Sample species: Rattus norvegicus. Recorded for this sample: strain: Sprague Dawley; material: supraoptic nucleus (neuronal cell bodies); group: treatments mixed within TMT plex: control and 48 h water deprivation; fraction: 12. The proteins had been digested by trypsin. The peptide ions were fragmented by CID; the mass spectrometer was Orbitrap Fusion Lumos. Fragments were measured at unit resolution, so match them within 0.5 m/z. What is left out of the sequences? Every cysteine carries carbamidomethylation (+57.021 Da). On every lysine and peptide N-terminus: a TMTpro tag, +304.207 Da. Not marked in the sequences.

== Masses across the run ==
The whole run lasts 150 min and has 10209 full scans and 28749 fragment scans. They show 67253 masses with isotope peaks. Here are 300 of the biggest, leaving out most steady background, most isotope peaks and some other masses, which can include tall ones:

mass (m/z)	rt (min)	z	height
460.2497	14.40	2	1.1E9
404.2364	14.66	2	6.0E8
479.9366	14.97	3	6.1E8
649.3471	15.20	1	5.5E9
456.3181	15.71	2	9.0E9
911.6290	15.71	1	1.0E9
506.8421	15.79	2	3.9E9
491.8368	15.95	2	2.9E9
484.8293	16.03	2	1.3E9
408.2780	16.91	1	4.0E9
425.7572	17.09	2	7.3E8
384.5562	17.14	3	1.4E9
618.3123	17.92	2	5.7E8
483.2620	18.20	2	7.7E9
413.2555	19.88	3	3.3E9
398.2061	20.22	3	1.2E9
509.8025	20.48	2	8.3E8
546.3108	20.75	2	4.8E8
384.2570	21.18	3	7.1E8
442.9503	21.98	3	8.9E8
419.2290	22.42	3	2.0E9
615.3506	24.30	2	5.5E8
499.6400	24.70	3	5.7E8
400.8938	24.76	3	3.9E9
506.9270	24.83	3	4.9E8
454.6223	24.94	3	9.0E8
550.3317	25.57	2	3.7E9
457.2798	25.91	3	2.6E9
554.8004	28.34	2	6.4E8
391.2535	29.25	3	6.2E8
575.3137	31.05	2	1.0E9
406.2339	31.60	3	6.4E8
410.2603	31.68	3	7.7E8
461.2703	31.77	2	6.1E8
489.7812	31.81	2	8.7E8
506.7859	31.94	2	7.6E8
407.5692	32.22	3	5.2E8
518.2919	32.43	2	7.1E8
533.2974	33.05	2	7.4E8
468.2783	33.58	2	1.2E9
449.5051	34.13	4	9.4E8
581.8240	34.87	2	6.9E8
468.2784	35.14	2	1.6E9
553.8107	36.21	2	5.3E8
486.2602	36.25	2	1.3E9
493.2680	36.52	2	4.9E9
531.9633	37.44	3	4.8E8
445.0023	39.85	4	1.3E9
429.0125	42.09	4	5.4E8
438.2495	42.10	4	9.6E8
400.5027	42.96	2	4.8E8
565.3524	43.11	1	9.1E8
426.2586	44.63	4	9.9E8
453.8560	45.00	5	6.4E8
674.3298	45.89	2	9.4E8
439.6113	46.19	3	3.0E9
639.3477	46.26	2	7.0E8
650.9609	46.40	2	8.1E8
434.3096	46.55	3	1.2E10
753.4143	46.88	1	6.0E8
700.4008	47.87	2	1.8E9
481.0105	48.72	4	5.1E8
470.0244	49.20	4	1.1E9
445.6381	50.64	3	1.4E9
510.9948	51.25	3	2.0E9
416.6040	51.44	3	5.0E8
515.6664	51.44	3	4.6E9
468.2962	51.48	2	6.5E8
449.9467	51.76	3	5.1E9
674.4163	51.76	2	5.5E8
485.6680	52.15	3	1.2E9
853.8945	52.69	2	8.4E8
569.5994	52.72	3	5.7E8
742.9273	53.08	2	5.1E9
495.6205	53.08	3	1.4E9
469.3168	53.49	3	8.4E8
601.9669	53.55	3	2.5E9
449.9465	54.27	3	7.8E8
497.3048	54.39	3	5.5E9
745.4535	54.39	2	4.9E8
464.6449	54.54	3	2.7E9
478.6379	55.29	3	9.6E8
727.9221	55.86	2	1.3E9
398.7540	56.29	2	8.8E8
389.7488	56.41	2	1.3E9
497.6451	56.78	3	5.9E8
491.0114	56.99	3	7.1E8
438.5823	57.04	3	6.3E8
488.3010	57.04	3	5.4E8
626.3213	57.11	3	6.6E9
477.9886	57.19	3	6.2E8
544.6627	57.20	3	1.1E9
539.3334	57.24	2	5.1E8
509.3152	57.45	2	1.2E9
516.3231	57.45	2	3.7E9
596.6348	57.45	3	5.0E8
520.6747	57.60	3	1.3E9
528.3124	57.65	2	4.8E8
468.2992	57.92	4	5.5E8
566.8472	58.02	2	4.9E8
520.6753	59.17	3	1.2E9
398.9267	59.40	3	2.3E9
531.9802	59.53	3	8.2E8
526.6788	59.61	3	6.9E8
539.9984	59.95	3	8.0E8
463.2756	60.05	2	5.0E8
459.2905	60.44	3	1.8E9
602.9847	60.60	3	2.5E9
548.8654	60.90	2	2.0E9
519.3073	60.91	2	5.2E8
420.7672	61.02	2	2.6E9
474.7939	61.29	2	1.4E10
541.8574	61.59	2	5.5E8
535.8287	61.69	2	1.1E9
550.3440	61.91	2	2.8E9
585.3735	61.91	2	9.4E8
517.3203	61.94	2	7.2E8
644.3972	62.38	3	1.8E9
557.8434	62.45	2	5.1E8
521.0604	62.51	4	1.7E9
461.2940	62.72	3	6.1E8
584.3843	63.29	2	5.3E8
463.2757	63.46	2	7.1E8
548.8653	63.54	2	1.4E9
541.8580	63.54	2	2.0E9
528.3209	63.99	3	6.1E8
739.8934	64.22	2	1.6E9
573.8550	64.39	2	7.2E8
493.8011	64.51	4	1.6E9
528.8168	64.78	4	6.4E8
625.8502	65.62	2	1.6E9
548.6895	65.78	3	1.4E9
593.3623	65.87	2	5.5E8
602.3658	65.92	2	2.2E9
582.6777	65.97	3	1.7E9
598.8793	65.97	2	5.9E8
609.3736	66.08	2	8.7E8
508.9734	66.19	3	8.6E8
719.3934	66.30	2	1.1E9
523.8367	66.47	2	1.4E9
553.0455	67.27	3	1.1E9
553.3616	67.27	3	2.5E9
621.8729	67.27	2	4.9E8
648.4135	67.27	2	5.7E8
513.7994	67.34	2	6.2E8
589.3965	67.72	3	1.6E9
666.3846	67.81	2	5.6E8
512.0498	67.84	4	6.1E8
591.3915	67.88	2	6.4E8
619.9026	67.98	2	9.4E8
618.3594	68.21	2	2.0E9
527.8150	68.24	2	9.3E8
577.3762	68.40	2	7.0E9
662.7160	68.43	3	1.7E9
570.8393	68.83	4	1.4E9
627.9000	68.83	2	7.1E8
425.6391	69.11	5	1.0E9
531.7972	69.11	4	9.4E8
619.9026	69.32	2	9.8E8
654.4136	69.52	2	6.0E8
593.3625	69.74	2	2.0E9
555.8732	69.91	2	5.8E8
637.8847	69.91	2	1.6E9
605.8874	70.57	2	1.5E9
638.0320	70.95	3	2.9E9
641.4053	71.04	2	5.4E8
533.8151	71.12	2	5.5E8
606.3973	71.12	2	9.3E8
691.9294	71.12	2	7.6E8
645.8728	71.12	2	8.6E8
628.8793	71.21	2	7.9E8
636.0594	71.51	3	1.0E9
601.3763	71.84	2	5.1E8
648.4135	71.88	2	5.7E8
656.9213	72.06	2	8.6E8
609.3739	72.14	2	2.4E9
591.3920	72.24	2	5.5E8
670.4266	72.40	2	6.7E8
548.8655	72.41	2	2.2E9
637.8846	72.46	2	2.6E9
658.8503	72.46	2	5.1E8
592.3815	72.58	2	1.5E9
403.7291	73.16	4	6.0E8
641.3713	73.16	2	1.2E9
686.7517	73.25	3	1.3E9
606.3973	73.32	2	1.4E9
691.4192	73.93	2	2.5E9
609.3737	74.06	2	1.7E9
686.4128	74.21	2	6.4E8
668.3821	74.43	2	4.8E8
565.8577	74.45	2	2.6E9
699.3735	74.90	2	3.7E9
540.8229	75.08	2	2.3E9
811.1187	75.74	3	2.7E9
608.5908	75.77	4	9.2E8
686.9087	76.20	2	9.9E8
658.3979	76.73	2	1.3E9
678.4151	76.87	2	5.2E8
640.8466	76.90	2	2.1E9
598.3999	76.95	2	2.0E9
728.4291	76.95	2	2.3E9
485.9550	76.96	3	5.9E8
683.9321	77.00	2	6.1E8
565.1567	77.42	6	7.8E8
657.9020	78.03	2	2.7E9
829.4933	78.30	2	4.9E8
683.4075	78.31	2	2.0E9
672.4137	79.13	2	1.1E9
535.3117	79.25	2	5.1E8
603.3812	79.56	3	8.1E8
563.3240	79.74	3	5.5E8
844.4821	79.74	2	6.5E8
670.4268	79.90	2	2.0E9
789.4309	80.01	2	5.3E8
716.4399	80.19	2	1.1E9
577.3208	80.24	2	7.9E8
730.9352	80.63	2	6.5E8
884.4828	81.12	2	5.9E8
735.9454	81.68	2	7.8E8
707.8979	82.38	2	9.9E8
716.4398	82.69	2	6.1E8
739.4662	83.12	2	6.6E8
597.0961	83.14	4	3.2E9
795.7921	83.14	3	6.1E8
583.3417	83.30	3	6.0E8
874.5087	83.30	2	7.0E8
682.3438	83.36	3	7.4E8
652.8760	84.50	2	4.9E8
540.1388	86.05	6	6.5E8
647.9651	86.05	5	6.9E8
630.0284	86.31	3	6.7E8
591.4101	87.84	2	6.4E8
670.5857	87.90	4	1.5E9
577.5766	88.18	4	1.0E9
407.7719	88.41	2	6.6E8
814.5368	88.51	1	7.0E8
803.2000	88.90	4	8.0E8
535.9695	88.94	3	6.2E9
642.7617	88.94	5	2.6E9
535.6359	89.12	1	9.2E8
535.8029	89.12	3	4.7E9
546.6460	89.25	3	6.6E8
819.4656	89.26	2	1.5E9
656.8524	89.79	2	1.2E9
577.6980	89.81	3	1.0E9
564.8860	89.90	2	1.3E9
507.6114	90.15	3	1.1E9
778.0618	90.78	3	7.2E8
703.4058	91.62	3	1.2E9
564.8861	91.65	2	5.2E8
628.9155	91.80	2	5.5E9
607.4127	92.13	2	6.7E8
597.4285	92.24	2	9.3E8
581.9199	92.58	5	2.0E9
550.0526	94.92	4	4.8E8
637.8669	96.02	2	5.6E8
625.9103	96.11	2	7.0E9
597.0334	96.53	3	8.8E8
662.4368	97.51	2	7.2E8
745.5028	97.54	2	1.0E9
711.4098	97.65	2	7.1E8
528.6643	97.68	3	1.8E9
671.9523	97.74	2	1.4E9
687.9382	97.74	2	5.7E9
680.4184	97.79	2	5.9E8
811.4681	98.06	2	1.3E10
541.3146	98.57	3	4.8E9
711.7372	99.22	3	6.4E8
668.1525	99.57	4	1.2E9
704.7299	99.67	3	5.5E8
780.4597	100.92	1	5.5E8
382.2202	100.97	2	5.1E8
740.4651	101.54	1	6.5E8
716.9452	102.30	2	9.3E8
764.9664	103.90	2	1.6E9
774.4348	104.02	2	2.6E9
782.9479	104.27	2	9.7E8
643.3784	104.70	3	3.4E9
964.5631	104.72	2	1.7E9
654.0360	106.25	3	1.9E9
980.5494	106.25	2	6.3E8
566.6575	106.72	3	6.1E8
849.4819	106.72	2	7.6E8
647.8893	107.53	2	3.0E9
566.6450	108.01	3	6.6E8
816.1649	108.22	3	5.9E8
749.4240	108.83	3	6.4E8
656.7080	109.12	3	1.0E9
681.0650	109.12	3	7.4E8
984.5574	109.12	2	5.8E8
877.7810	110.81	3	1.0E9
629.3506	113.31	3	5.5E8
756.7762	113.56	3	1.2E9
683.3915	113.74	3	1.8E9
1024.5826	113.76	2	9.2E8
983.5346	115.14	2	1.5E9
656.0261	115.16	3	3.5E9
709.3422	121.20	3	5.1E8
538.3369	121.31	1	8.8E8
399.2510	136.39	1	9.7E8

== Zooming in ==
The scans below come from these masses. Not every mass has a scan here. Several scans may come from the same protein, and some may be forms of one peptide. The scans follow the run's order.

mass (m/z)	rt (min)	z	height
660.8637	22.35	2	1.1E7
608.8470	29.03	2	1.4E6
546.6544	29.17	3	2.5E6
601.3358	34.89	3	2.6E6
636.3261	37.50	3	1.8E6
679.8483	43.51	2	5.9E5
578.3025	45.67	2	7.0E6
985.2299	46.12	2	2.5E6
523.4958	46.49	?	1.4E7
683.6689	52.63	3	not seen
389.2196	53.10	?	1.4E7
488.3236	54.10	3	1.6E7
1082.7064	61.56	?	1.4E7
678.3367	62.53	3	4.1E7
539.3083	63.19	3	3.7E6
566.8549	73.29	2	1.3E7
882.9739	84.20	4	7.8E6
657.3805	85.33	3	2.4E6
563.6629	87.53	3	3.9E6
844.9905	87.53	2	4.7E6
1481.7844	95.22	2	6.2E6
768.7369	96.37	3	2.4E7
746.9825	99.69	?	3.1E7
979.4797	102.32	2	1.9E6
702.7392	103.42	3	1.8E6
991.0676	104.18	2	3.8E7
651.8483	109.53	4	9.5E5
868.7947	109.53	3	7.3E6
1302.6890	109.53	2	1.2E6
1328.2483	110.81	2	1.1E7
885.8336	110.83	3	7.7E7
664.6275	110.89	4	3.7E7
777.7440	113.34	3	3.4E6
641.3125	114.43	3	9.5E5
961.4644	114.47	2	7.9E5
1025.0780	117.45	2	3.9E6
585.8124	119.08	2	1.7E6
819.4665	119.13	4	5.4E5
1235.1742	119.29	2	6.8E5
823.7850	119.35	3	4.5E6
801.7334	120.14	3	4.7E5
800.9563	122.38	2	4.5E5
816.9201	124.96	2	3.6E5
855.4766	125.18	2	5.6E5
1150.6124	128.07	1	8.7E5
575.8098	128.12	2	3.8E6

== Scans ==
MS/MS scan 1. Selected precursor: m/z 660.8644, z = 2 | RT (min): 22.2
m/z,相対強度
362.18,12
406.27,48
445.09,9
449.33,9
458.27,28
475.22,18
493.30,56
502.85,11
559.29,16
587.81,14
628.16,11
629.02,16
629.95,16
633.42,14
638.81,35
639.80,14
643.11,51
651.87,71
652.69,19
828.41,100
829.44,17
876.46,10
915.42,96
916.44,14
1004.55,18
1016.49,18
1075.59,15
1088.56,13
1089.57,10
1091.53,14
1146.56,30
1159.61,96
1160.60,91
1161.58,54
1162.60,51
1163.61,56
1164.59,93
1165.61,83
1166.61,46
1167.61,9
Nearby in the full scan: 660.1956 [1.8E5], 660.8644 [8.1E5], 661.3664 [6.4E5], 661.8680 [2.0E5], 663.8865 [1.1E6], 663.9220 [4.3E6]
Fragment assignments: y10 = 828.41, y11 +S = 915.42, y11^2 = 458.27, b1 +T = 406.27, b2 +S = 493.30, b7 = 876.46, b9 +GA = 1004.55, b10 +A = 1075.59, b11 +A = 1146.56, y11-18^2 = 449.33, b2-18 = 475.22, a4 = 633.42, precursor-18^2 = 651.87, y10+i = 829.44, y11+i = 916.44
Hits: {"TSPAGGTGAAAR": "almost certain"}
Source protein: Shisa family member 7 (Shisa7, D3ZPJ0)

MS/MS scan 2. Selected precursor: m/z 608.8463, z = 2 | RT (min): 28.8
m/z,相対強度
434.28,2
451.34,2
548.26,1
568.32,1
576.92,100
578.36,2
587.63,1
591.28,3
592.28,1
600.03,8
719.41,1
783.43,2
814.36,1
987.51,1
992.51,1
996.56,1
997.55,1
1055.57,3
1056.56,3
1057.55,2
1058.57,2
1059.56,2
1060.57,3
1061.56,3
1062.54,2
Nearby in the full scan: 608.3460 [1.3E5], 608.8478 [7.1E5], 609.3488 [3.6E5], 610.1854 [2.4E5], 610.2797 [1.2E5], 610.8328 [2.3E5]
Fragment assignments: no ion series assigned
Hits: none found

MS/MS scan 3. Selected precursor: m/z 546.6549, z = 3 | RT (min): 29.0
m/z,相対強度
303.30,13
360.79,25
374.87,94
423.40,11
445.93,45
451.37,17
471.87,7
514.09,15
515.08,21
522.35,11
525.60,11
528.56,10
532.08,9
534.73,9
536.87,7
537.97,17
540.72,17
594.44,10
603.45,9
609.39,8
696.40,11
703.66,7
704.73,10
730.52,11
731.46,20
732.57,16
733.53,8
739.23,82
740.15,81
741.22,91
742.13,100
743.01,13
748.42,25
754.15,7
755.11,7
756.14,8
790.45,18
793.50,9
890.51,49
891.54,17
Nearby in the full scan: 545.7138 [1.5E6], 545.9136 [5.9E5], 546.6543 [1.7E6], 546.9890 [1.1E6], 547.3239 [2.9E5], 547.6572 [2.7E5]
Fragment assignments: y1 +K = 451.37, y2 +A = 522.35, y3 +S = 609.39, y4 +S = 696.40, y5 +P = 793.50, y6 +P = 890.51, y6^2 = 445.93, b4 = 748.42, b4^2 = 374.87, b5^2 +P = 423.40, b6^2 +P = 471.87, b9^2 +SSA = 594.44, b4-17 = 731.46, precursor-18^3 = 540.72, y6+i = 891.54
Hits: {"RGTEPPSSAK": "almost certain"}
Source protein: Trimeric intracellular cation channel type B (Tmem38b, Q68FV1)

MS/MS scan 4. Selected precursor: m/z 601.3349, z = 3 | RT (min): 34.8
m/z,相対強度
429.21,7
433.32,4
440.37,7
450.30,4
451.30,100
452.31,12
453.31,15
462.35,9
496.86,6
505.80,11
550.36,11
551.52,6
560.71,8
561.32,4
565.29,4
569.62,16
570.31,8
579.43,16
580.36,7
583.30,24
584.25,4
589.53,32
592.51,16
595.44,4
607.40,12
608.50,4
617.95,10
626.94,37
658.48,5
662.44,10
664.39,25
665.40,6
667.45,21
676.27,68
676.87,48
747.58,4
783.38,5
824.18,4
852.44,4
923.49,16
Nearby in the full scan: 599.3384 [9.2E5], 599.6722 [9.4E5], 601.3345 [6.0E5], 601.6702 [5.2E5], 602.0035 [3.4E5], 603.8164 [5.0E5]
Fragment assignments: y1 +K = 451.30, y2 +V = 550.36, y3 +G = 607.40, y4 +G = 664.39, y6^2 +SQ = 440.37, b6 = 852.44, b7 +A = 923.49, b7^2 = 462.35, b8^2 +S = 505.80, b9^2 +Q = 569.62, b11^2 +GG = 626.94, b12^2 +V = 676.27, b7-18^2 = 453.31, b8-18^2 = 496.86, b11-18^2 = 617.95, b12-18^2 = 667.45, y1+i = 452.31, y3+i = 608.50, y4+i = 665.40
Hits: {"QSSSGTASQGGVK": "almost certain"}
Source protein: Negative elongation factor E (Nelfe, A0A8J8XR86)

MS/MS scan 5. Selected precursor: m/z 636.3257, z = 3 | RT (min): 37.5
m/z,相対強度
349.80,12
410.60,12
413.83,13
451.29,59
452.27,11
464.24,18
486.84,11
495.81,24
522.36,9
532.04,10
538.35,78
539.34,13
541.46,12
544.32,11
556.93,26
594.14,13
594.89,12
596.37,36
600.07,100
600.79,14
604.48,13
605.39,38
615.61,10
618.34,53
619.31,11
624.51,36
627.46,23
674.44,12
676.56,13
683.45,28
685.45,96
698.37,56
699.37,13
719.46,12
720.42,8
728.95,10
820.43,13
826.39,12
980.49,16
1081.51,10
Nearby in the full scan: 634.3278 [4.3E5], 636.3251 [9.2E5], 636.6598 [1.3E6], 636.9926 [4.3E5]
Fragment assignments: y1 +K = 451.29, y2 +S = 538.35, y3 +C = 698.37, y3^2 = 349.80, y4 +Q = 826.39, y4^2 = 413.83, y5^2 +T = 464.24, y6^2 +C = 544.32, b5 = 719.46, b6 +T = 820.43, b6^2 = 410.60, b7 +C = 980.49, b8 +T = 1081.51, b8^2 = 541.46, b10^2 +QC = 685.45, b9-18^2 = 596.37, b4 or b9^2 = 605.39, b11^2 or y10-18^2 = 728.95, y1+i = 452.27, y2+i = 539.34, y3+i = 699.37
Hits: {"AGATNTCTQCSK": "almost certain"}
Source protein: Spermatogenesis-associated protein 2 (Spata2, Q66HP6)

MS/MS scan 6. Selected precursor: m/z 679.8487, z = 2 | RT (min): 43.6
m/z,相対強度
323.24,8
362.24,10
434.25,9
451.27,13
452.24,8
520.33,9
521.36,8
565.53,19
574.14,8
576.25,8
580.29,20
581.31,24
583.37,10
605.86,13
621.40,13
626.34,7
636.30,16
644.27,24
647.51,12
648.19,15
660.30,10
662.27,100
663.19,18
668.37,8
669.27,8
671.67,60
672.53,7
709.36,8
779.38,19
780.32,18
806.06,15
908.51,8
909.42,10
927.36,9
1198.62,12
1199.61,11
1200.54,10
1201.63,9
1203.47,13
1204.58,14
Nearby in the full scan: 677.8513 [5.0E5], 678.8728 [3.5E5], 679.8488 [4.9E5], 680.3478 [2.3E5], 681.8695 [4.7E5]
Fragment assignments: y3 +YLR = 451.27, y4 +E = 580.29, b2 +QS = 520.33, b5 +GSD = 779.38, y3-17 = 434.25, y8-17 = 909.42, precursor-17^2 = 671.67
Hits: {"QSGSDEYLR": "highly likely"}
Source protein: Spermatogenesis-associated protein 2 (Spata2, Q66HP6)

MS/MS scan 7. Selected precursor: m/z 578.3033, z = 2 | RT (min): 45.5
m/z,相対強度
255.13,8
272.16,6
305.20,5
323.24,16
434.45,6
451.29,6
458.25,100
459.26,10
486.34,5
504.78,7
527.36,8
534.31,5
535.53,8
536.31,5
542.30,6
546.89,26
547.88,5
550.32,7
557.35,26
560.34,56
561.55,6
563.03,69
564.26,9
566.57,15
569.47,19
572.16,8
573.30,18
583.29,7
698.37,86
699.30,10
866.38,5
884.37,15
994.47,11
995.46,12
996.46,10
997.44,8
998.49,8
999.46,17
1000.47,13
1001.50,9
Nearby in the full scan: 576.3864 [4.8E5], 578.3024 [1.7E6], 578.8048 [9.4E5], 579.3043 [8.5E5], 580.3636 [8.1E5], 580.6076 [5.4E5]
Fragment assignments: y2 +PR = 272.16, y4 +SV = 458.25, y5 +D = 573.30, b2 +YD = 583.29, b3 +D = 698.37, b5 +SV = 884.37, y2-17 = 255.13, b5-18 = 866.38, precursor-18^2 = 569.47, y4+i = 459.26, b3+i = 699.30
Hits: {"YDDSVPR": "highly likely"}
Source protein: Integrin subunit alpha 6 (Itga6, A0ABK0LL92)

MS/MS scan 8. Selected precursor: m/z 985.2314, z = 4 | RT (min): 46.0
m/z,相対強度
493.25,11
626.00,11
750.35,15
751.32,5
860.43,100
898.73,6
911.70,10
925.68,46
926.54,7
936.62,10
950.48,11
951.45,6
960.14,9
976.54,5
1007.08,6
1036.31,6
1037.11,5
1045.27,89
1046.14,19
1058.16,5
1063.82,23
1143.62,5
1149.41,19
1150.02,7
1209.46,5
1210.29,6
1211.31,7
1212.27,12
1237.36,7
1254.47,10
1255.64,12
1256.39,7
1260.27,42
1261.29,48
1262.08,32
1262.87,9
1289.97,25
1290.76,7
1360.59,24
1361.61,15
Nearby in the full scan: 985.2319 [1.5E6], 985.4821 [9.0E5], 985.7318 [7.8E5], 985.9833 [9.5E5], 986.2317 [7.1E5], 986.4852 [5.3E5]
Fragment assignments: y10 = 950.48, y13^2 +SGR = 626.00, y19^2 = 911.70, y20^2 +P = 960.14, y22^2 +P[+15.9949]G = 1045.27, y23^2 +K = 1261.29, y24^2 +G = 1289.97, y24^3 = 860.43, y25^3 +D = 898.73, y26^3 +N = 936.62, y29^3 +GPG = 1007.08, y31^3 +P[+15.9949]G = 1063.82, b5 = 750.35, b12 = 1360.59, b14^2 +GK = 925.68, b35^3 = 1255.64, b5+i = 751.32, y10+i = 951.45, b12+i = 1361.61
Hits: {"GM[+15.9949]PGSP[+15.9949]GGPGNDGKP[+15.9949]GPP[+15.9949]GSQGESGRP[+15.9949]GPP[+15.9949]GPSGPR": "less likely", "GMP[+15.9949]GSP[+15.9949]GGPGNDGKP[+15.9949]GPP[+15.9949]GSQGESGRP[+15.9949]GP[+15.9949]PGPSGPR": "less likely"}
Source protein: Collagen alpha-1(III) chain (Col3a1, P13941), if the peptide is right

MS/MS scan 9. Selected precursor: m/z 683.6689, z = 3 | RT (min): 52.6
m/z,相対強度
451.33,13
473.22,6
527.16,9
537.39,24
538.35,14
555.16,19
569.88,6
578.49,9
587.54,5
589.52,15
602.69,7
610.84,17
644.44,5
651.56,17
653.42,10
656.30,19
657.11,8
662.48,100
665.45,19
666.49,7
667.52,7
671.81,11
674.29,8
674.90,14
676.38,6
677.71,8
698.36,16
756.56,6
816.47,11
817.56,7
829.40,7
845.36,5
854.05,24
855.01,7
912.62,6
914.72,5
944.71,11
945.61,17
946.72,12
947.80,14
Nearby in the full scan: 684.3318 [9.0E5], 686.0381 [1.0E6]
Fragment assignments: y1 +K = 451.33, y2 +S = 538.35, y3 +C = 698.36, y4 +M = 829.40, b2 +LC = 578.49, b5 +THE = 945.61, b5^2 = 473.22, b6^2 +Q = 537.39, b7^2 +M[+15.9949] = 610.84, b8^2 +M = 676.38, b9^2 +C = 756.56, b4 or y10^2 = 816.47, precursor-18^3 = 677.71, b5+i = 946.72
Hits: {"LCTHEQM[+15.9949]MCSK": "more likely than not", "LCTHEQMM[+15.9949]CSK": "less likely"}
Source protein: Cochlin (Coch, A0ABK0LJ20)

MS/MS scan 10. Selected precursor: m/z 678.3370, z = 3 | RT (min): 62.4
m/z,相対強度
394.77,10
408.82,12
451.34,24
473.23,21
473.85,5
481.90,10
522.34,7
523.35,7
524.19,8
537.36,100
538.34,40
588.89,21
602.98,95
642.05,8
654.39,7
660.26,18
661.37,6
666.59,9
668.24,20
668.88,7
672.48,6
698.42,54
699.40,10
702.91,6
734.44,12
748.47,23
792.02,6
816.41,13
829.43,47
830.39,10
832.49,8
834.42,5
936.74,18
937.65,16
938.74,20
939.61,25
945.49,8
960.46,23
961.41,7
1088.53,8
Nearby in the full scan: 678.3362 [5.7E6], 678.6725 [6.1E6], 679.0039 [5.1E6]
Fragment assignments: y1 +K = 451.34, y2 +S = 538.34, y3 +C = 698.42, y4 +M = 829.43, y5 +M = 960.46, y6 +Q = 1088.53, b4 = 816.41, b4^2 = 408.82, b5 +E = 945.49, b5^2 = 473.23, b6^2 +Q = 537.36, b7^2 +M = 602.98, b8^2 +M = 668.24, b9^2 +C = 748.47, b10^2 +S = 792.02, precursor-18^3 = 672.48, y3+i = 699.40, y4+i = 830.39, y5+i = 961.41
Hits: {"LCTHEQMMCSK": "almost certain"}
Source protein: Cochlin (Coch, A0ABK0LJ20)

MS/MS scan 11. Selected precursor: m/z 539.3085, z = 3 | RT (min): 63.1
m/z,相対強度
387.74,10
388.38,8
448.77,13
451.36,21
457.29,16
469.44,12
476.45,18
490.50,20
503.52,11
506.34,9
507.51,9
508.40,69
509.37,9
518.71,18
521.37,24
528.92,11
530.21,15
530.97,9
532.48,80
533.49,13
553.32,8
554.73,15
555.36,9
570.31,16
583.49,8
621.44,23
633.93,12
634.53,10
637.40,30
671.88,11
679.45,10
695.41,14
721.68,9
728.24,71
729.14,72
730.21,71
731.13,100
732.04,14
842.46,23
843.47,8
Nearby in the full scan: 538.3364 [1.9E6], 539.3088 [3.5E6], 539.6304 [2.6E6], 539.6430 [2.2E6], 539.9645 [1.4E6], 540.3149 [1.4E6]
Fragment assignments: y1 +K = 451.36, y2 +G = 508.40, y3 +E = 637.40, y4^2 +H = 387.74, b3 +YVQ = 695.41, b4 +F = 842.46, b5^2 +H = 490.50, b6^2 +E = 554.73, b7^2 +G = 583.49, y2+i = 509.37, b4+i = 843.47
Hits: {"YVQFHEGK": "almost certain"}
Source protein: Spermatogenesis-associated protein 2 (Spata2, Q66HP6)

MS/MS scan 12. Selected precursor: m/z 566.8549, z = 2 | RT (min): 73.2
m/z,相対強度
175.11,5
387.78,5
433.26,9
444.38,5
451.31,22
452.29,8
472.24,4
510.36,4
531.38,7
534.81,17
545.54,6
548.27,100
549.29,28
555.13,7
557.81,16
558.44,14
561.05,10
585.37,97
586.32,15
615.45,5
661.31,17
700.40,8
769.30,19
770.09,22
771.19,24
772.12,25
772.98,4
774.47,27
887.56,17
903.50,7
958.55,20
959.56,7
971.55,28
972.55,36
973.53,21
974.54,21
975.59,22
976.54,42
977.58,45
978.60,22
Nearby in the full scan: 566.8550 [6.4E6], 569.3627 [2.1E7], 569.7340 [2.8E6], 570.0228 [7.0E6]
Fragment assignments: y1 +R = 175.11, y4 +LLA = 472.24, y5 +I = 585.37, y6 +D = 700.40, b1 +Q = 433.26, b2 +D = 548.27, b3 +I = 661.31, b4 +L = 774.47, b5 +L = 887.56, b6 +A = 958.55, b2-17 = 531.38, precursor-18^2 = 557.81, b2+i = 549.29, y5+i = 586.32, b6+i = 959.56
Hits: {"QDILLAR": "almost certain"}
Source protein: Guanine nucleotide-binding protein subunit alpha-12 (Gna12, Q63210) (or a close relative)

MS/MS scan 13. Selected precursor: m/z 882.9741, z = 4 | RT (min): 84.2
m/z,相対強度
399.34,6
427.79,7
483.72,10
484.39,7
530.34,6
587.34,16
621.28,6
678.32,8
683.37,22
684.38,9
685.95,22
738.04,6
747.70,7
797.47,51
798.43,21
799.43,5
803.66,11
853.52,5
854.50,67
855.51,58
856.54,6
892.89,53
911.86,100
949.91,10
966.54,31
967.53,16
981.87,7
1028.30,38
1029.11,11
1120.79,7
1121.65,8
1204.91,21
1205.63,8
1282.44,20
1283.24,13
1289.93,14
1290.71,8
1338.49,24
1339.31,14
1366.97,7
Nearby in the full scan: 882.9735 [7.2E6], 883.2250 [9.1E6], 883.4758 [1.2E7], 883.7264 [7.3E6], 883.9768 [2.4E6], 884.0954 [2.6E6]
Fragment assignments: y7 = 683.37, y9 +GL = 853.52, y10 +P[+15.9949] = 966.54, y10^2 = 483.72, y19^2 = 1028.30, y19^3 = 685.95, y21^2 +GQ = 1120.79, y21^3 = 747.70, y23^2 +PA = 1204.91, y23^3 = 803.66, y25^2 +P[+15.9949]G = 1289.93, y26^3 +P = 892.89, y27^3 +G = 911.86, b3 +GPA = 530.34, b4 +G = 587.34, b6 +PI = 797.47, b7 +G = 854.50, b10 +PP[+15.9949]G = 1121.65, b14^2 = 738.04, b23^2 = 1282.44, y26^2 or b24^2 = 1338.49, b6+i = 798.43, y10+i = 967.53
Hits: {"GPAGPIGPP[+15.9949]GPAGQP[+15.9949]GDKGEGGAP[+15.9949]GLP[+15.9949]GIAGPR": "less likely", "GPAGPIGP[+15.9949]PGPAGQP[+15.9949]GDKGEGGAP[+15.9949]GLP[+15.9949]GIAGPR": "less likely"}
Source protein: Collagen alpha-1(III) chain (Col3a1, P13941), if the peptide is right

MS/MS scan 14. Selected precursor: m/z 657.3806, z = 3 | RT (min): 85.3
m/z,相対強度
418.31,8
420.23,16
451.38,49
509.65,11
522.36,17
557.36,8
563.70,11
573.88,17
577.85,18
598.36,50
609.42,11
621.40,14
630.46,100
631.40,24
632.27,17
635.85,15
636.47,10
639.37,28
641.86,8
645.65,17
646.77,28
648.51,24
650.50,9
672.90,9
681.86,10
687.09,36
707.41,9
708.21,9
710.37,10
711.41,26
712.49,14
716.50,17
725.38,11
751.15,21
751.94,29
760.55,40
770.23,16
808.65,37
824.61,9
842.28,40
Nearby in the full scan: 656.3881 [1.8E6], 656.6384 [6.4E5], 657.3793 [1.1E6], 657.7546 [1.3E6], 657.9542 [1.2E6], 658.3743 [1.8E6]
Fragment assignments: y1 +K = 451.38, y2 +M[+15.9949] = 598.36, y3 +L = 711.41, y4 +L = 824.61, b1 +I = 418.31, b7^2 = 573.88, b8^2 +L = 630.46, b9^2 +L = 687.09, b10^2 +M[+15.9949] = 760.55, y3+i = 712.49
Hits: {"ISQQQEQLLM[+15.9949]K": "highly likely"}
Source protein: Calmodulin-regulated spectrin-associated protein 1 (Camsap1, D3Z8E6)

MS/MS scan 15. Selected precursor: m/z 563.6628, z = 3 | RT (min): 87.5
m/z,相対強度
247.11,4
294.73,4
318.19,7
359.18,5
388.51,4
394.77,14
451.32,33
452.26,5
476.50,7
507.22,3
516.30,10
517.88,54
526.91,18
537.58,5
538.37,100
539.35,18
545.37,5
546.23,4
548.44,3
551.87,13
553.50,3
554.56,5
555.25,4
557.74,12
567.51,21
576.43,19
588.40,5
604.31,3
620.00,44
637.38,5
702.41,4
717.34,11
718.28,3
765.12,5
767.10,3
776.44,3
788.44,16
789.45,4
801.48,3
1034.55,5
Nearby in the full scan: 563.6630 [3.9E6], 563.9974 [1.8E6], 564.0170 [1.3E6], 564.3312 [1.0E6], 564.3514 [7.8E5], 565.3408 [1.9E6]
Fragment assignments: y1 +K = 451.32, y2 +S = 538.37, y3 +V = 637.38, b2 +SD = 507.22, b3 +P = 604.31, b4 +L = 717.34, b5 +A = 788.44, b5^2 = 394.77, b6^2 +Y = 476.50, b7^2 +T = 526.91, b9^2 +VS = 620.00, b7-18 = 1034.55, b7-18^2 = 517.88, b8-18^2 = 567.51, b8^2 or a3 = 576.43, precursor-18^3 = 557.74, y1+i = 452.26, y2+i = 539.35, b4+i = 718.28, b5+i = 789.45
Hits: {"SDPLAYTVSK": "almost certain"}
Source protein: Histone-lysine N-methyltransferase SMYD3 (Smyd3, Q4V8B9)

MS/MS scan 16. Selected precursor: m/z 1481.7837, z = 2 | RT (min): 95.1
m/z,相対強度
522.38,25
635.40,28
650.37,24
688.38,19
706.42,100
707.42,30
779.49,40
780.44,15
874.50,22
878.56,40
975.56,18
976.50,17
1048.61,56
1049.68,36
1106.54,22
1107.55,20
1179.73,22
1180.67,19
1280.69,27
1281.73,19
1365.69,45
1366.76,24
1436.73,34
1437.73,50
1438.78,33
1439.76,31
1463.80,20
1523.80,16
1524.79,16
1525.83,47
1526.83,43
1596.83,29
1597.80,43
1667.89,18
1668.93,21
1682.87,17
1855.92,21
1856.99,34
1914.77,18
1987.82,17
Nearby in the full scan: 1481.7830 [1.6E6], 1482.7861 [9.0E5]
Fragment assignments: no ion series assigned
Hits: none found

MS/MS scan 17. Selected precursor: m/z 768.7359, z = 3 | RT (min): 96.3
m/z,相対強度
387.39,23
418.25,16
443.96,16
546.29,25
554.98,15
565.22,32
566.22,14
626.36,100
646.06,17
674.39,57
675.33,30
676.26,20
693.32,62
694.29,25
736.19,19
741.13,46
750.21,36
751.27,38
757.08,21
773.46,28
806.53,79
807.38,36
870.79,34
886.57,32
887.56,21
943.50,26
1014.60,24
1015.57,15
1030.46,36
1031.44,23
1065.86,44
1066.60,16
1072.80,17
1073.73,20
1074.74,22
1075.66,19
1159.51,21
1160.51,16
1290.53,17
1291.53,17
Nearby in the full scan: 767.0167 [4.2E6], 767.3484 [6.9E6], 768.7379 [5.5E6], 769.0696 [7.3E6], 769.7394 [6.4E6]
Fragment assignments: y5 = 565.22, y6 +Q = 693.32, y8 +HI = 943.50, y9 +S = 1030.46, y10 +E = 1159.51, y11 +M = 1290.53, y11^2 = 646.06, b1 +L = 418.25, b2 +Q = 546.29, b3 +Q = 674.39, b4 +V = 773.46, b5 +L = 886.57, b5^2 = 443.96, b6 +Q = 1014.60, b10^2 = 750.21, b12^2 +IQ = 870.79, b16^2 = 1065.86, y10^3 or b4^2 = 387.39, b11^2 or y7 = 806.53, y5+i = 566.22, b3+i = 675.33, y6+i = 694.29, b5+i = 887.56, b6+i = 1015.57, y9+i = 1031.44, y10+i = 1160.51, y11+i = 1291.53
Hits: {"LQQVLQMESHIQSTSDR": "almost certain"}
Source protein: Importin subunit beta-1 (Kpnb1, P52296)

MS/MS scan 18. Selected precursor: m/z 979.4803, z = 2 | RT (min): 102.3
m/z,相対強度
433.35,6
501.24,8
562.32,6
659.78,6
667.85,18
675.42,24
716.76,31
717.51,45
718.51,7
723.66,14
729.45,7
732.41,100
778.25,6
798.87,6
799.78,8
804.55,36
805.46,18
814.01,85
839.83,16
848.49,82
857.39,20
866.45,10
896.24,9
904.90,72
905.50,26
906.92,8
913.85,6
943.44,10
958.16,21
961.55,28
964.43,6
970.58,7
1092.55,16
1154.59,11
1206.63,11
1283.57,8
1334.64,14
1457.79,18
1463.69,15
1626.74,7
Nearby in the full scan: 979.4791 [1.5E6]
Fragment assignments: y7 = 866.45, y9 +CQ = 1154.59, y10 +E = 1283.57, b1 +Q = 433.35, b2 +E = 562.32, b3 +I = 675.42, b4 +E = 804.55, b5 +C = 964.43, b6 +Q = 1092.55, b7 +N = 1206.63, b8 +Q = 1334.64, b9 +E = 1463.69, b10 +Y = 1626.74, precursor-18^2 = 970.58, b4+i = 805.46
Hits: {"QEIECQNQEYSLL": "almost certain"}
Source protein: Keratin, type I cytoskeletal 9 (KRT9, P35527, Homo sapiens) (or a close relative), a common contaminant

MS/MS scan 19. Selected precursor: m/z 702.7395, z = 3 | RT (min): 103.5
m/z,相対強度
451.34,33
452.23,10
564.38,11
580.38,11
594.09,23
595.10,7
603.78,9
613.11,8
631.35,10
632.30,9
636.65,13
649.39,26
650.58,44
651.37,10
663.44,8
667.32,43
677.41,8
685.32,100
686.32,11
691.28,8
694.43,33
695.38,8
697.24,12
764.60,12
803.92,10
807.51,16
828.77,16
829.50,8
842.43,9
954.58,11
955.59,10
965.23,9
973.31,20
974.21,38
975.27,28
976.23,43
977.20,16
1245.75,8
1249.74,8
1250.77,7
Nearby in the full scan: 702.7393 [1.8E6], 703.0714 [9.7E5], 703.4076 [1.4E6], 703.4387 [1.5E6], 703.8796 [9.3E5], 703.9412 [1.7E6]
Fragment assignments: y1 +K = 451.34, y2 +E = 580.38, y3 +N = 694.43, y4 +L = 807.51, y8^2 = 636.65, b7^2 = 594.09, b8^2 +I = 650.58, b11^2 +LNE = 828.77, y3-17 = 677.41, a5 = 954.58, y1+i = 452.23, y3+i = 695.38
Hits: {"RPYNFFGILNEK": "almost certain"}
Source protein: Transmembrane protein 62 (Tmem62, A0A8I6A4E5)

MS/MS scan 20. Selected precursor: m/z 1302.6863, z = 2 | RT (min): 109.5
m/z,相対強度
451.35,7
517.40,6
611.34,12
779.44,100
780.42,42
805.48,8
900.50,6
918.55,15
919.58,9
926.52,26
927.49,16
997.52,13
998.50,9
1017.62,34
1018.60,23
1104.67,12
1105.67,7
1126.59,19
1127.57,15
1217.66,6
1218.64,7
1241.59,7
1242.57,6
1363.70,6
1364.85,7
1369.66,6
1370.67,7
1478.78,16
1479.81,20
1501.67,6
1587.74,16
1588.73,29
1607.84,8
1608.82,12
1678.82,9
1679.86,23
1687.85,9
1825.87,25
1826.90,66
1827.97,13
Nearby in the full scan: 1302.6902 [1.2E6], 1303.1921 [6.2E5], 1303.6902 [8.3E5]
Fragment assignments: y1 +K = 451.35, y2 +C = 611.34, y4 +PA = 779.44, y5 +F = 926.52, y6 +A = 997.52, y7 +E = 1126.59, y8 +D = 1241.59, y9 +Q = 1369.66, y11 +SM = 1587.74, b2 +VL = 517.40, b6 = 805.48, b7 +L = 918.55, b8 +V = 1017.62, b9 +S = 1104.67, b11 +MQ = 1363.70, b12 +D = 1478.78, b13 +E = 1607.84, b14 +A = 1678.82, b15 +F = 1825.87, b10-18 = 1217.66, b10-17 = 1218.64, y4+i = 780.42, b7+i = 919.58, y5+i = 927.49, y6+i = 998.50, b8+i = 1018.60, b9+i = 1105.67, y7+i = 1127.57, y8+i = 1242.57
Hits: {"VLGSGSLVSMQDEAFPACK": "almost certain"}
Source protein: Microtubule-associated protein 1S (Map1s, P0C5W1)

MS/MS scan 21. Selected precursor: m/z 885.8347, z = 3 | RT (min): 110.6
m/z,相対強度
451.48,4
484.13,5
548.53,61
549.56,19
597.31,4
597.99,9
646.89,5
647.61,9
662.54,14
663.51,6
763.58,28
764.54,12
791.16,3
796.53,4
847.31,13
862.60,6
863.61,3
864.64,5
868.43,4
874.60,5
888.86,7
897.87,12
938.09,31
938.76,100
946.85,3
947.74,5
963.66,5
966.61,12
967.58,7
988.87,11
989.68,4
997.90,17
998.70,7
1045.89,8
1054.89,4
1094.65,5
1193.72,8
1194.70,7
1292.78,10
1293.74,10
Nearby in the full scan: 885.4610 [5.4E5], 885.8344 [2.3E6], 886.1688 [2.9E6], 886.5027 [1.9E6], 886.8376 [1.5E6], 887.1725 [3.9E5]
Fragment assignments: y1 +K = 451.48, y2 +P = 548.53, y3 +N = 662.54, y4 +T = 763.58, y5 +V = 862.60, y6 +T = 963.66, b5 = 796.53, b7 +GI = 966.61, b8 +Q = 1094.65, b9 +V = 1193.72, b10 +V = 1292.78, b10^2 = 646.89, b14^2 = 847.31, b15^2 +T = 897.87, b17^2 +VT = 997.90, b16-18^2 = 938.09, b17-18^2 = 988.87, b18-18^2 = 1045.89, y2+i = 549.56, y3+i = 663.51, y4+i = 764.54, y5+i = 863.61, b7+i = 967.58, b9+i = 1194.70
Hits: {"FTATAGIQVVGDDLTVTNPK": "almost certain"}
Source protein: Alpha-enolase (Eno1, P04764)

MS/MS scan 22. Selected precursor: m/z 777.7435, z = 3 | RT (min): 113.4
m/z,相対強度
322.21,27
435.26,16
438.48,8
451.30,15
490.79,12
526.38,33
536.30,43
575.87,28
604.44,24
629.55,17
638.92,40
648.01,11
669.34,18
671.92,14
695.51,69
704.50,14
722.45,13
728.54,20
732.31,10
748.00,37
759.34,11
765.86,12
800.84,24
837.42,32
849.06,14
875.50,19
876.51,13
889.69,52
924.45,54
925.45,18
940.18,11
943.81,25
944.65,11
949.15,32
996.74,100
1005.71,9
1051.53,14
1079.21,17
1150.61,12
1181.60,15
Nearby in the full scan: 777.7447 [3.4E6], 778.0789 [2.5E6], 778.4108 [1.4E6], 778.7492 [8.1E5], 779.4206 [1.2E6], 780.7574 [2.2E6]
Fragment assignments: y2 +FR = 322.21, y3 +I = 435.26, y4 +T = 536.30, y6 +SV = 722.45, y7 +D = 837.42, y8 +S = 924.45, y11 +GSL = 1181.60, b3 +NSY = 669.34, b6^2 +PDV = 490.79, b7 +A = 1051.53, b7^2 = 526.38, b8 +V = 1150.61, b8^2 = 575.87, b9^2 +G = 604.44, b10^2 +S = 648.01, b11^2 +L = 704.50, b12^2 +S = 748.00, b14^2 +DS = 849.06, b16^2 +VT = 949.15, b17^2 +I = 1005.71, b18^2 +F = 1079.21, b10-18^2 = 638.92, b11-18^2 = 695.51, b15-18^2 = 889.69, b16-18^2 = 940.18, b17-18^2 = 996.74, y8+i = 925.45
Hits: {"NSYPDVAVGSLSDSVTIFR": "almost certain"}
Source protein: Integrin subunit alpha 6 (Itga6, A0ABK0LL92)

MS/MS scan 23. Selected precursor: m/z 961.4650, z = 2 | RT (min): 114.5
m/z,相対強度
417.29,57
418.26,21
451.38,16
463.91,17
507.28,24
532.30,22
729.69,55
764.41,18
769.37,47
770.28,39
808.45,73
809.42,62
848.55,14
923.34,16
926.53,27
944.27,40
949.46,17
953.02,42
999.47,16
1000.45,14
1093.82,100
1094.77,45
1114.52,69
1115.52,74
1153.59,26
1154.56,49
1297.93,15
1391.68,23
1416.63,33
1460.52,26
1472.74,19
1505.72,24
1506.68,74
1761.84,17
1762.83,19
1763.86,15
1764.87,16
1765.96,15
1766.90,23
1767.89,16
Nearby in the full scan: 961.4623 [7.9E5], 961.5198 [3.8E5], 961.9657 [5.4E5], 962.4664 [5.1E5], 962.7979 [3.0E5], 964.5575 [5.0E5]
Fragment assignments: y3 +ELR = 417.29, y4 +N[+0.9840] = 532.30, y6 +YL = 808.45, y7 +D = 923.34, y9 +MV = 1153.59, b2 +SD = 507.28, b4 +FD = 769.37, b6 +MV = 999.47, b7 +D = 1114.52, b10 +YLN[+0.9840] = 1505.72, y3+i = 418.26
Hits: {"SDFDMVDYLN[+0.9840]ELR": "almost certain"}
Source protein: Importin subunit beta-1 (Kpnb1, P52296)

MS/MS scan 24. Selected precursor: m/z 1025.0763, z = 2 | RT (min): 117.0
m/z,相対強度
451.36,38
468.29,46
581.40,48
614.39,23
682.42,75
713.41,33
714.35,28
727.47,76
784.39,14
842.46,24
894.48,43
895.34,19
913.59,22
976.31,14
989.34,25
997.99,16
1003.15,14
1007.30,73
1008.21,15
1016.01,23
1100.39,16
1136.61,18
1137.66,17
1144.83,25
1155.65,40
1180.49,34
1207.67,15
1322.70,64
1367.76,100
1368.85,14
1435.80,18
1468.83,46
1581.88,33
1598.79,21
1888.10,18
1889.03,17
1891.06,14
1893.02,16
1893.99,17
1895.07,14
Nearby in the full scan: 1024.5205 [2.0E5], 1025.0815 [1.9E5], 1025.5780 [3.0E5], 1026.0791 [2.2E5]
Fragment assignments: y1 +K = 451.36, y2 +Y = 614.39, y3 +L = 727.47, y4 +D = 842.46, y5 +A = 913.59, y7 +Q[+0.9840]L = 1155.65, y9 +PD = 1367.76, y10 +T = 1468.83, y11 +I = 1581.88, b1 +Y = 468.29, b2 +I = 581.40, b3 +T = 682.42, b5 +PD = 894.48, b7 +Q[+0.9840]L = 1136.61, b8 +A = 1207.67, b9 +D = 1322.70, b10 +L = 1435.80, b11 +Y = 1598.79, precursor-18^2 = 1016.01, b5+i = 895.34, y9+i = 1368.85
Hits: {"YITPDQ[+0.9840]LADLYK": "almost certain"}
Source protein: Alpha-enolase (Eno1, P04764)

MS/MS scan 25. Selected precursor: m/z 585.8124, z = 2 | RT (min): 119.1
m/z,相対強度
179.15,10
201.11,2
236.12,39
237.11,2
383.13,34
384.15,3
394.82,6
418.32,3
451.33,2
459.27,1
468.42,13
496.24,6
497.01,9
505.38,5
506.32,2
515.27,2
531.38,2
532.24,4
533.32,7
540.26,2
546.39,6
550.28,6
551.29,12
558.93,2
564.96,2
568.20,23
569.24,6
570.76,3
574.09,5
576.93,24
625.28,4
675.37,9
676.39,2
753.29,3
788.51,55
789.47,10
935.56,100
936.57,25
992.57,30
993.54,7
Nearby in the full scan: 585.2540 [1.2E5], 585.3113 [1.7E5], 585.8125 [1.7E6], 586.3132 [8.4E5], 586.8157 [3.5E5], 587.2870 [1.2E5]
Fragment assignments: y1 +C = 179.15, y2 +G = 236.12, y3 +F = 383.13, y4 +L = 496.24, y5 +E = 625.28, y6 +Q = 753.29, b1 +L = 418.32, b2 +Q = 546.39, b3 +E = 675.37, b4 +L = 788.51, b5 +F = 935.56, b6 +G = 992.57, precursor-18^2 = 576.93, y3+i = 384.15, b3+i = 676.39, b4+i = 789.47, b5+i = 936.57, b6+i = 993.54
Hits: {"LQELFGC": "almost certain"}
Source protein: Arginine--tRNA ligase, cytoplasmic (Rars1, P40329)

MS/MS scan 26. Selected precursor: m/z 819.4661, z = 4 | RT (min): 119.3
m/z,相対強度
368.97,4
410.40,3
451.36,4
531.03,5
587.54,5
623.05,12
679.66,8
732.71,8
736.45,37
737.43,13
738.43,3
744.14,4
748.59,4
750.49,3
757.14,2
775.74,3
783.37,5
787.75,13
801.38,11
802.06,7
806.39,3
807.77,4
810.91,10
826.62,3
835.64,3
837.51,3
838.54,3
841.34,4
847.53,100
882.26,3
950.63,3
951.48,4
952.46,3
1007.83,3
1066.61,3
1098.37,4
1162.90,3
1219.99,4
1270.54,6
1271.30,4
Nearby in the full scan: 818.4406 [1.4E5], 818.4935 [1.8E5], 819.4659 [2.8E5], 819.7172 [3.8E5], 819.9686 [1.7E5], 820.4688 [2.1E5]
Fragment assignments: y1 +K = 451.36, y4 +PST = 736.45, y4^2 = 368.97, y5 +T = 837.51, y6 +N = 951.48, y8^2 +KE = 757.14, b10^2 = 623.05, b11^2 +I = 679.66, b12^2 +E = 744.14, b15^2 +EFK = 1098.37, a5 = 847.53, y4+i = 737.43, y6+i = 952.46
Hits: {"QLSLEGAGLAIEEFKENTPSTK": "highly likely"}
Source protein: Synergin gamma (Synrg, Q9JKC9)

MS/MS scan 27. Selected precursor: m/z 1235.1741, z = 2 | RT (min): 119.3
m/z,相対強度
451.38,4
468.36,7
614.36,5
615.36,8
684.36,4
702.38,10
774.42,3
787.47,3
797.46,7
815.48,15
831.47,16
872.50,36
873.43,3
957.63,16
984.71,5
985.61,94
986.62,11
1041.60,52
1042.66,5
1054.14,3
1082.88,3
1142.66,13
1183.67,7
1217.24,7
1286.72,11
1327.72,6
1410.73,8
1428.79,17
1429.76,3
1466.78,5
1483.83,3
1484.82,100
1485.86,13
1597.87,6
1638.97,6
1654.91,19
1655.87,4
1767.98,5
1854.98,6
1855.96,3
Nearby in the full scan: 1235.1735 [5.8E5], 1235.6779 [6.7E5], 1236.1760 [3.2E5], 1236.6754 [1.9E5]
Fragment assignments: y1 +K = 451.38, y2 +Y = 614.36, y3 +C = 774.42, y4 +G = 831.47, y6 +PL = 1041.60, y7 +T = 1142.66, y9 +GS = 1286.72, y11 +PT = 1484.82, y12 +L = 1597.87, y13 +G = 1654.91, y14 +L = 1767.98, y15 +S = 1854.98, b1 +Y = 468.36, b2 +F = 615.36, b3 +S = 702.38, b4 +L = 815.48, b5 +G = 872.50, b6 +L = 985.61, b8 +PT = 1183.67, b10 +GS = 1327.72, b11 +T = 1428.79, b13 +PL = 1638.97, b15 +GC = 1855.96, y11-18 = 1466.78, b3-18 = 684.36, b4-18 = 797.46, b11-18 = 1410.73, a4 = 787.47, a6 = 957.63, b5+i = 873.43, b6+i = 986.62, y6+i = 1042.66, b11+i = 1429.76, y11+i = 1485.86, y13+i = 1655.87
Hits: {"YFSLGLPTGSTPLGCYK": "almost certain"}
Source protein: Glucosamine-6-phosphate isomerase (Gnpda2, F7FL82)

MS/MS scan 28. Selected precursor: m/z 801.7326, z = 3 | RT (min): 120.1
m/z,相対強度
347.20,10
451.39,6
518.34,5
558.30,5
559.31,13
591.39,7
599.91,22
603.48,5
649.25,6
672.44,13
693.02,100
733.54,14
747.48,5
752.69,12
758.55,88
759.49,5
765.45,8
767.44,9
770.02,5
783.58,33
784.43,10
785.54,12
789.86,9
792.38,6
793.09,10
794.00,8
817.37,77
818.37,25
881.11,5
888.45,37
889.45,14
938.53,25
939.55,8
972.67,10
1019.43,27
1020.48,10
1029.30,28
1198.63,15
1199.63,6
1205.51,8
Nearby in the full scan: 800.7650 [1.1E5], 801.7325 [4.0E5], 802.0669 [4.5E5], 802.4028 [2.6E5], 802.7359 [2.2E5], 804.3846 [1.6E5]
Fragment assignments: y3 +N[+0.9840]GR = 347.20, y5 +MI = 591.39, y7 +PE = 817.37, y8 +A = 888.45, y9 +M = 1019.43, y10 +W = 1205.51, y10^2 = 603.48, y12^2 +PY = 733.54, b4 = 767.44, b6 +GN = 938.53, b7^2 +P = 518.34, b8 +Y = 1198.63, b8^2 = 599.91, b9^2 +W = 693.02, b10^2 +M = 758.55, b14^2 = 972.67, b15^2 +I = 1029.30, y7+i = 818.37, y8+i = 889.45, b6+i = 939.55, y9+i = 1020.48, b8+i = 1199.63
Hits: {"YTVVGNPYWMAPEMIN[+0.9840]GR": "highly likely"}
Source protein: LIM domain kinase 1 (Limk1, P53669)

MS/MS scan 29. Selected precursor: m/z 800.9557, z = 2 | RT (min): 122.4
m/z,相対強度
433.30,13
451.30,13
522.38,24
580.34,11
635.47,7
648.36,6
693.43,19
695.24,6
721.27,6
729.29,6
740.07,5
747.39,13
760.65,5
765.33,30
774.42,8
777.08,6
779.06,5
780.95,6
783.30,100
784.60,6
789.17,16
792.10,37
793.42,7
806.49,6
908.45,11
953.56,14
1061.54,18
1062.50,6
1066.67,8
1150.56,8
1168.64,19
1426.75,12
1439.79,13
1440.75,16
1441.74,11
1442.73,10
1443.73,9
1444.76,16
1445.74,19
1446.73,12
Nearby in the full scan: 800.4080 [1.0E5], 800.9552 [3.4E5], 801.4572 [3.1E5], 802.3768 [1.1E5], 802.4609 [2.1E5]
Fragment assignments: y6 = 648.36, y8 +LF = 908.45, y10 +FL = 1168.64, b1 +Q = 433.30, b2 +F = 580.34, b3 +L = 693.43, b4 +L = 806.49, b5 +F = 953.56, b6 +L = 1066.67, b10 = 1426.75, precursor-18^2 = 792.10
Hits: {"QFLLFLTGSDR": "almost certain"}
Source protein: Probable E3 ubiquitin-protein ligase HERC4 (Herc4, Q5PQN1)

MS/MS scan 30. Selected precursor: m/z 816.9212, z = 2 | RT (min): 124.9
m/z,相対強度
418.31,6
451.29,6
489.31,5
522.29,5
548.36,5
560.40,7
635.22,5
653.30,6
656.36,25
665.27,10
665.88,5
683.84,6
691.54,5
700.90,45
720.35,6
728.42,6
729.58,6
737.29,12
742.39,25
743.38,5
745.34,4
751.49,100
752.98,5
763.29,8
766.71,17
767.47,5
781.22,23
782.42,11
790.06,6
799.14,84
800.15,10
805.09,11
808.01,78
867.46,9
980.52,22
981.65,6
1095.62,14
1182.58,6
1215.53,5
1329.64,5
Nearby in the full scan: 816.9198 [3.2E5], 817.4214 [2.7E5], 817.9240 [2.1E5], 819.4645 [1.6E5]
Fragment assignments: y4 = 451.29, y6 +DS = 653.30, y11 = 1215.53, b1 +L = 418.31, b2 +A = 489.31, b3 +A = 560.40, b4 +C = 720.35, b5 +F = 867.46, b6 +L = 980.52, b7 +D = 1095.62, b8 +S = 1182.58, b9 +M[+15.9949] = 1329.64, y6-18 = 635.22, precursor-18^2 = 808.01, b6+i = 981.65
Hits: {"LAACFLDSM[+15.9949]ATL": "almost certain"}
Source protein: Glycogen phosphorylase, brain form (Pygb, P53534) (or a close relative)

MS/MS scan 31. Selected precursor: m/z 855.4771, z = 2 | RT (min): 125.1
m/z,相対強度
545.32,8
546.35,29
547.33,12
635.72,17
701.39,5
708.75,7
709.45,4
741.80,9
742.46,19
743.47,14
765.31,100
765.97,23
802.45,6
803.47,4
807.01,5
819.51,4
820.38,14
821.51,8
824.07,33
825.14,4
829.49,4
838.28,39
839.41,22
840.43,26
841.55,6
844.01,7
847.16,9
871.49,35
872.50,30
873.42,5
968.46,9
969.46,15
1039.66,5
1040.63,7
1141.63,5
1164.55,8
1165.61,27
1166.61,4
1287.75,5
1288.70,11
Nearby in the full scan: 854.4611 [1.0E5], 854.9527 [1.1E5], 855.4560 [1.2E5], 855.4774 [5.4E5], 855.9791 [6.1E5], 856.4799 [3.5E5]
Fragment assignments: y7 = 839.41, y8 +E = 968.46, y10 +PV = 1164.55, b3 +AGL = 546.35, b6 +PVE = 871.49, b8 +PA = 1039.66, b10 +TF = 1287.75, b5 or y6 = 742.46, b3+i = 547.33
Hits: {"AGLPVEPATFQLY": "almost certain"}
Source protein: Guanine nucleotide-binding protein subunit alpha-12 (Gna12, Q63210)

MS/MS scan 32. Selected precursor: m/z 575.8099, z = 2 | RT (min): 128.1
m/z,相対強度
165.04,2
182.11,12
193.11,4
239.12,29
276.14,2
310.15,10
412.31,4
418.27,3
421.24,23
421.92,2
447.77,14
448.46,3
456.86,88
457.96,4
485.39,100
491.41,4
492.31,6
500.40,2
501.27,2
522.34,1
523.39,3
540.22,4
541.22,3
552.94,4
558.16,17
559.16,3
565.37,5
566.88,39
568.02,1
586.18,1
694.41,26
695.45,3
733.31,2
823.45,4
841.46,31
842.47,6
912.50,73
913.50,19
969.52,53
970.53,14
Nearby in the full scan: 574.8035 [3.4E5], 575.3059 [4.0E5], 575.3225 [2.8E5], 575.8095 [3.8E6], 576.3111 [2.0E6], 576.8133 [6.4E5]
Fragment assignments: y1 +Y = 182.11, y2 +G = 239.12, y3 +A = 310.15, y6 +FEF = 733.31, b1 +L = 418.27, b2 +F = 565.37, b3 +E = 694.41, b4 +F = 841.46, b5 +A = 912.50, b6 +G = 969.52, b4-18 = 823.45, precursor-18^2 = 566.88, b3+i = 695.45, b4+i = 842.47, b5+i = 913.50, b6+i = 970.53
Hits: {"LFEFAGY": "almost certain"}
Source protein: Arginine--tRNA ligase, cytoplasmic (Rars1, P40329)

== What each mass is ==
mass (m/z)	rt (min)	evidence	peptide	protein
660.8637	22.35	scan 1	TSPAGGTGAAAR	Shisa7
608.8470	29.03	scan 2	unassigned	-
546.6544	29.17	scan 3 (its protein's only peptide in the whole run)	RGTEPPSSAK	Tmem38b (rests on one peptide)
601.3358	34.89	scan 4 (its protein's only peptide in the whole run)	QSSSGTASQGGVK	Nelfe (rests on one peptide)
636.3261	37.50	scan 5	AGATNTCTQCSK	Spata2
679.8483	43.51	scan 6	QSGSDEYLR	Spata2
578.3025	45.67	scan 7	YDDSVPR	Itga6
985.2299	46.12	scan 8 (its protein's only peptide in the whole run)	GM[+15.9949]PGSP[+15.9949]GGPGNDGKP[+15.9949]GPP[+15.9949]GSQGESGRP[+15.9949]GPP[+15.9949]GPSGPR (only a guess)	Col3a1, if the peptide is right (rests on one peptide)
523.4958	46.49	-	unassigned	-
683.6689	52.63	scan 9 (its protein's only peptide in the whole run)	LCTHEQM[+15.9949]MCSK (site uncertain)	Coch (rests on one peptide)
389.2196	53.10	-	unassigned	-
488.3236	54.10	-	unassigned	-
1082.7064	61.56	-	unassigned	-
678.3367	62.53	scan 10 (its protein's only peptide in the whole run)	LCTHEQMMCSK	Coch (rests on one peptide)
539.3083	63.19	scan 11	YVQFHEGK	Spata2
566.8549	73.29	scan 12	QDILLAR	Gna12 (or a close relative)
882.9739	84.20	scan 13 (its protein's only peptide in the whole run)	GPAGPIGPP[+15.9949]GPAGQP[+15.9949]GDKGEGGAP[+15.9949]GLP[+15.9949]GIAGPR (only a guess)	Col3a1, if the peptide is right (rests on one peptide)
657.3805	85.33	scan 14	ISQQQEQLLM[+15.9949]K	Camsap1
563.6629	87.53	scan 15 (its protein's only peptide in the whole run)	SDPLAYTVSK	Smyd3 (rests on one peptide)
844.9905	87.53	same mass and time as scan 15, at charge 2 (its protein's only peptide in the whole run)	SDPLAYTVSK	Smyd3 (rests on one peptide)
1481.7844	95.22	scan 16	unassigned	-
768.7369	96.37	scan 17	LQQVLQMESHIQSTSDR	Kpnb1
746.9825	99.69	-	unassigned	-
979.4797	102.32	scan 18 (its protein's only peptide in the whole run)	QEIECQNQEYSLL	KRT9 of Homo sapiens (or a close relative), a contaminant (rests on one peptide)
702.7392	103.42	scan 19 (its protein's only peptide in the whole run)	RPYNFFGILNEK	Tmem62 (rests on one peptide)
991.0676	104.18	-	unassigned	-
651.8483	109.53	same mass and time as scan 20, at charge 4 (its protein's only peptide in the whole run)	VLGSGSLVSMQDEAFPACK	Map1s (rests on one peptide)
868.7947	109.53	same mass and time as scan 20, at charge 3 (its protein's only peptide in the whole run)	VLGSGSLVSMQDEAFPACK	Map1s (rests on one peptide)
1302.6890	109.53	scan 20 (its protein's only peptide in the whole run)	VLGSGSLVSMQDEAFPACK	Map1s (rests on one peptide)
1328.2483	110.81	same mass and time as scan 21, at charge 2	FTATAGIQVVGDDLTVTNPK	Eno1
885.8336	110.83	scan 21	FTATAGIQVVGDDLTVTNPK	Eno1
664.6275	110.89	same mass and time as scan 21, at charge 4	FTATAGIQVVGDDLTVTNPK	Eno1
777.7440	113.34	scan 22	NSYPDVAVGSLSDSVTIFR	Itga6
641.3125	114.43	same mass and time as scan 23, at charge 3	SDFDMVDYLN[+0.9840]ELR	Kpnb1
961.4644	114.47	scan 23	SDFDMVDYLN[+0.9840]ELR	Kpnb1
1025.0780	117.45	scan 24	YITPDQ[+0.9840]LADLYK	Eno1
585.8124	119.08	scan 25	LQELFGC	Rars1
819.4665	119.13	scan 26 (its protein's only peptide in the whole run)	QLSLEGAGLAIEEFKENTPSTK	Synrg (rests on one peptide)
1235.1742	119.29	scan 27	YFSLGLPTGSTPLGCYK	Gnpda2
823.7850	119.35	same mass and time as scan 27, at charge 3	YFSLGLPTGSTPLGCYK	Gnpda2
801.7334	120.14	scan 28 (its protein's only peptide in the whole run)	YTVVGNPYWMAPEMIN[+0.9840]GR	Limk1 (rests on one peptide)
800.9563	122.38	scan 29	QFLLFLTGSDR	Herc4
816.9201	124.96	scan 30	LAACFLDSM[+15.9949]ATL	Pygb (or a close relative)
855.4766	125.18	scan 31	AGLPVEPATFQLY	Gna12
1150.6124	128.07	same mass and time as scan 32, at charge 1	LFEFAGY	Rars1
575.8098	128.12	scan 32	LFEFAGY	Rars1

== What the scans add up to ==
- Scans 5, 6 and 11: 3 peptides of Spermatogenesis-associated protein 2 (Spata2, Q66HP6). These scans cover residues 13-20, 28-36 and 457-468 of its 511 residues.
- Scans 7 and 22: 2 peptides of Integrin subunit alpha 6 (Itga6, A0ABK0LL92). These scans cover residues 484-502 and 1086-1092 of its 1129 residues.
- Scans 12 and 31: 2 peptides of Guanine nucleotide-binding protein subunit alpha-12 (Gna12, Q63210). These scans cover residues 136-148 and 197-203 of its 379 residues. 1 of the peptides could also come from a close relative.
- Scans 17 and 23: 2 peptides of Importin subunit beta-1 (Kpnb1, P52296). These scans cover residues 557-573 and 749-761 of its 875 residues.
- Scans 21 and 24: 2 peptides of Alpha-enolase (Eno1, P04764). These scans cover residues 270-281 and 307-326 of its 434 residues.
- Scans 25 and 32: 2 peptides of Arginine--tRNA ligase, cytoplasmic (Rars1, P40329). These scans cover residues 80-86 and 224-230 of its 660 residues.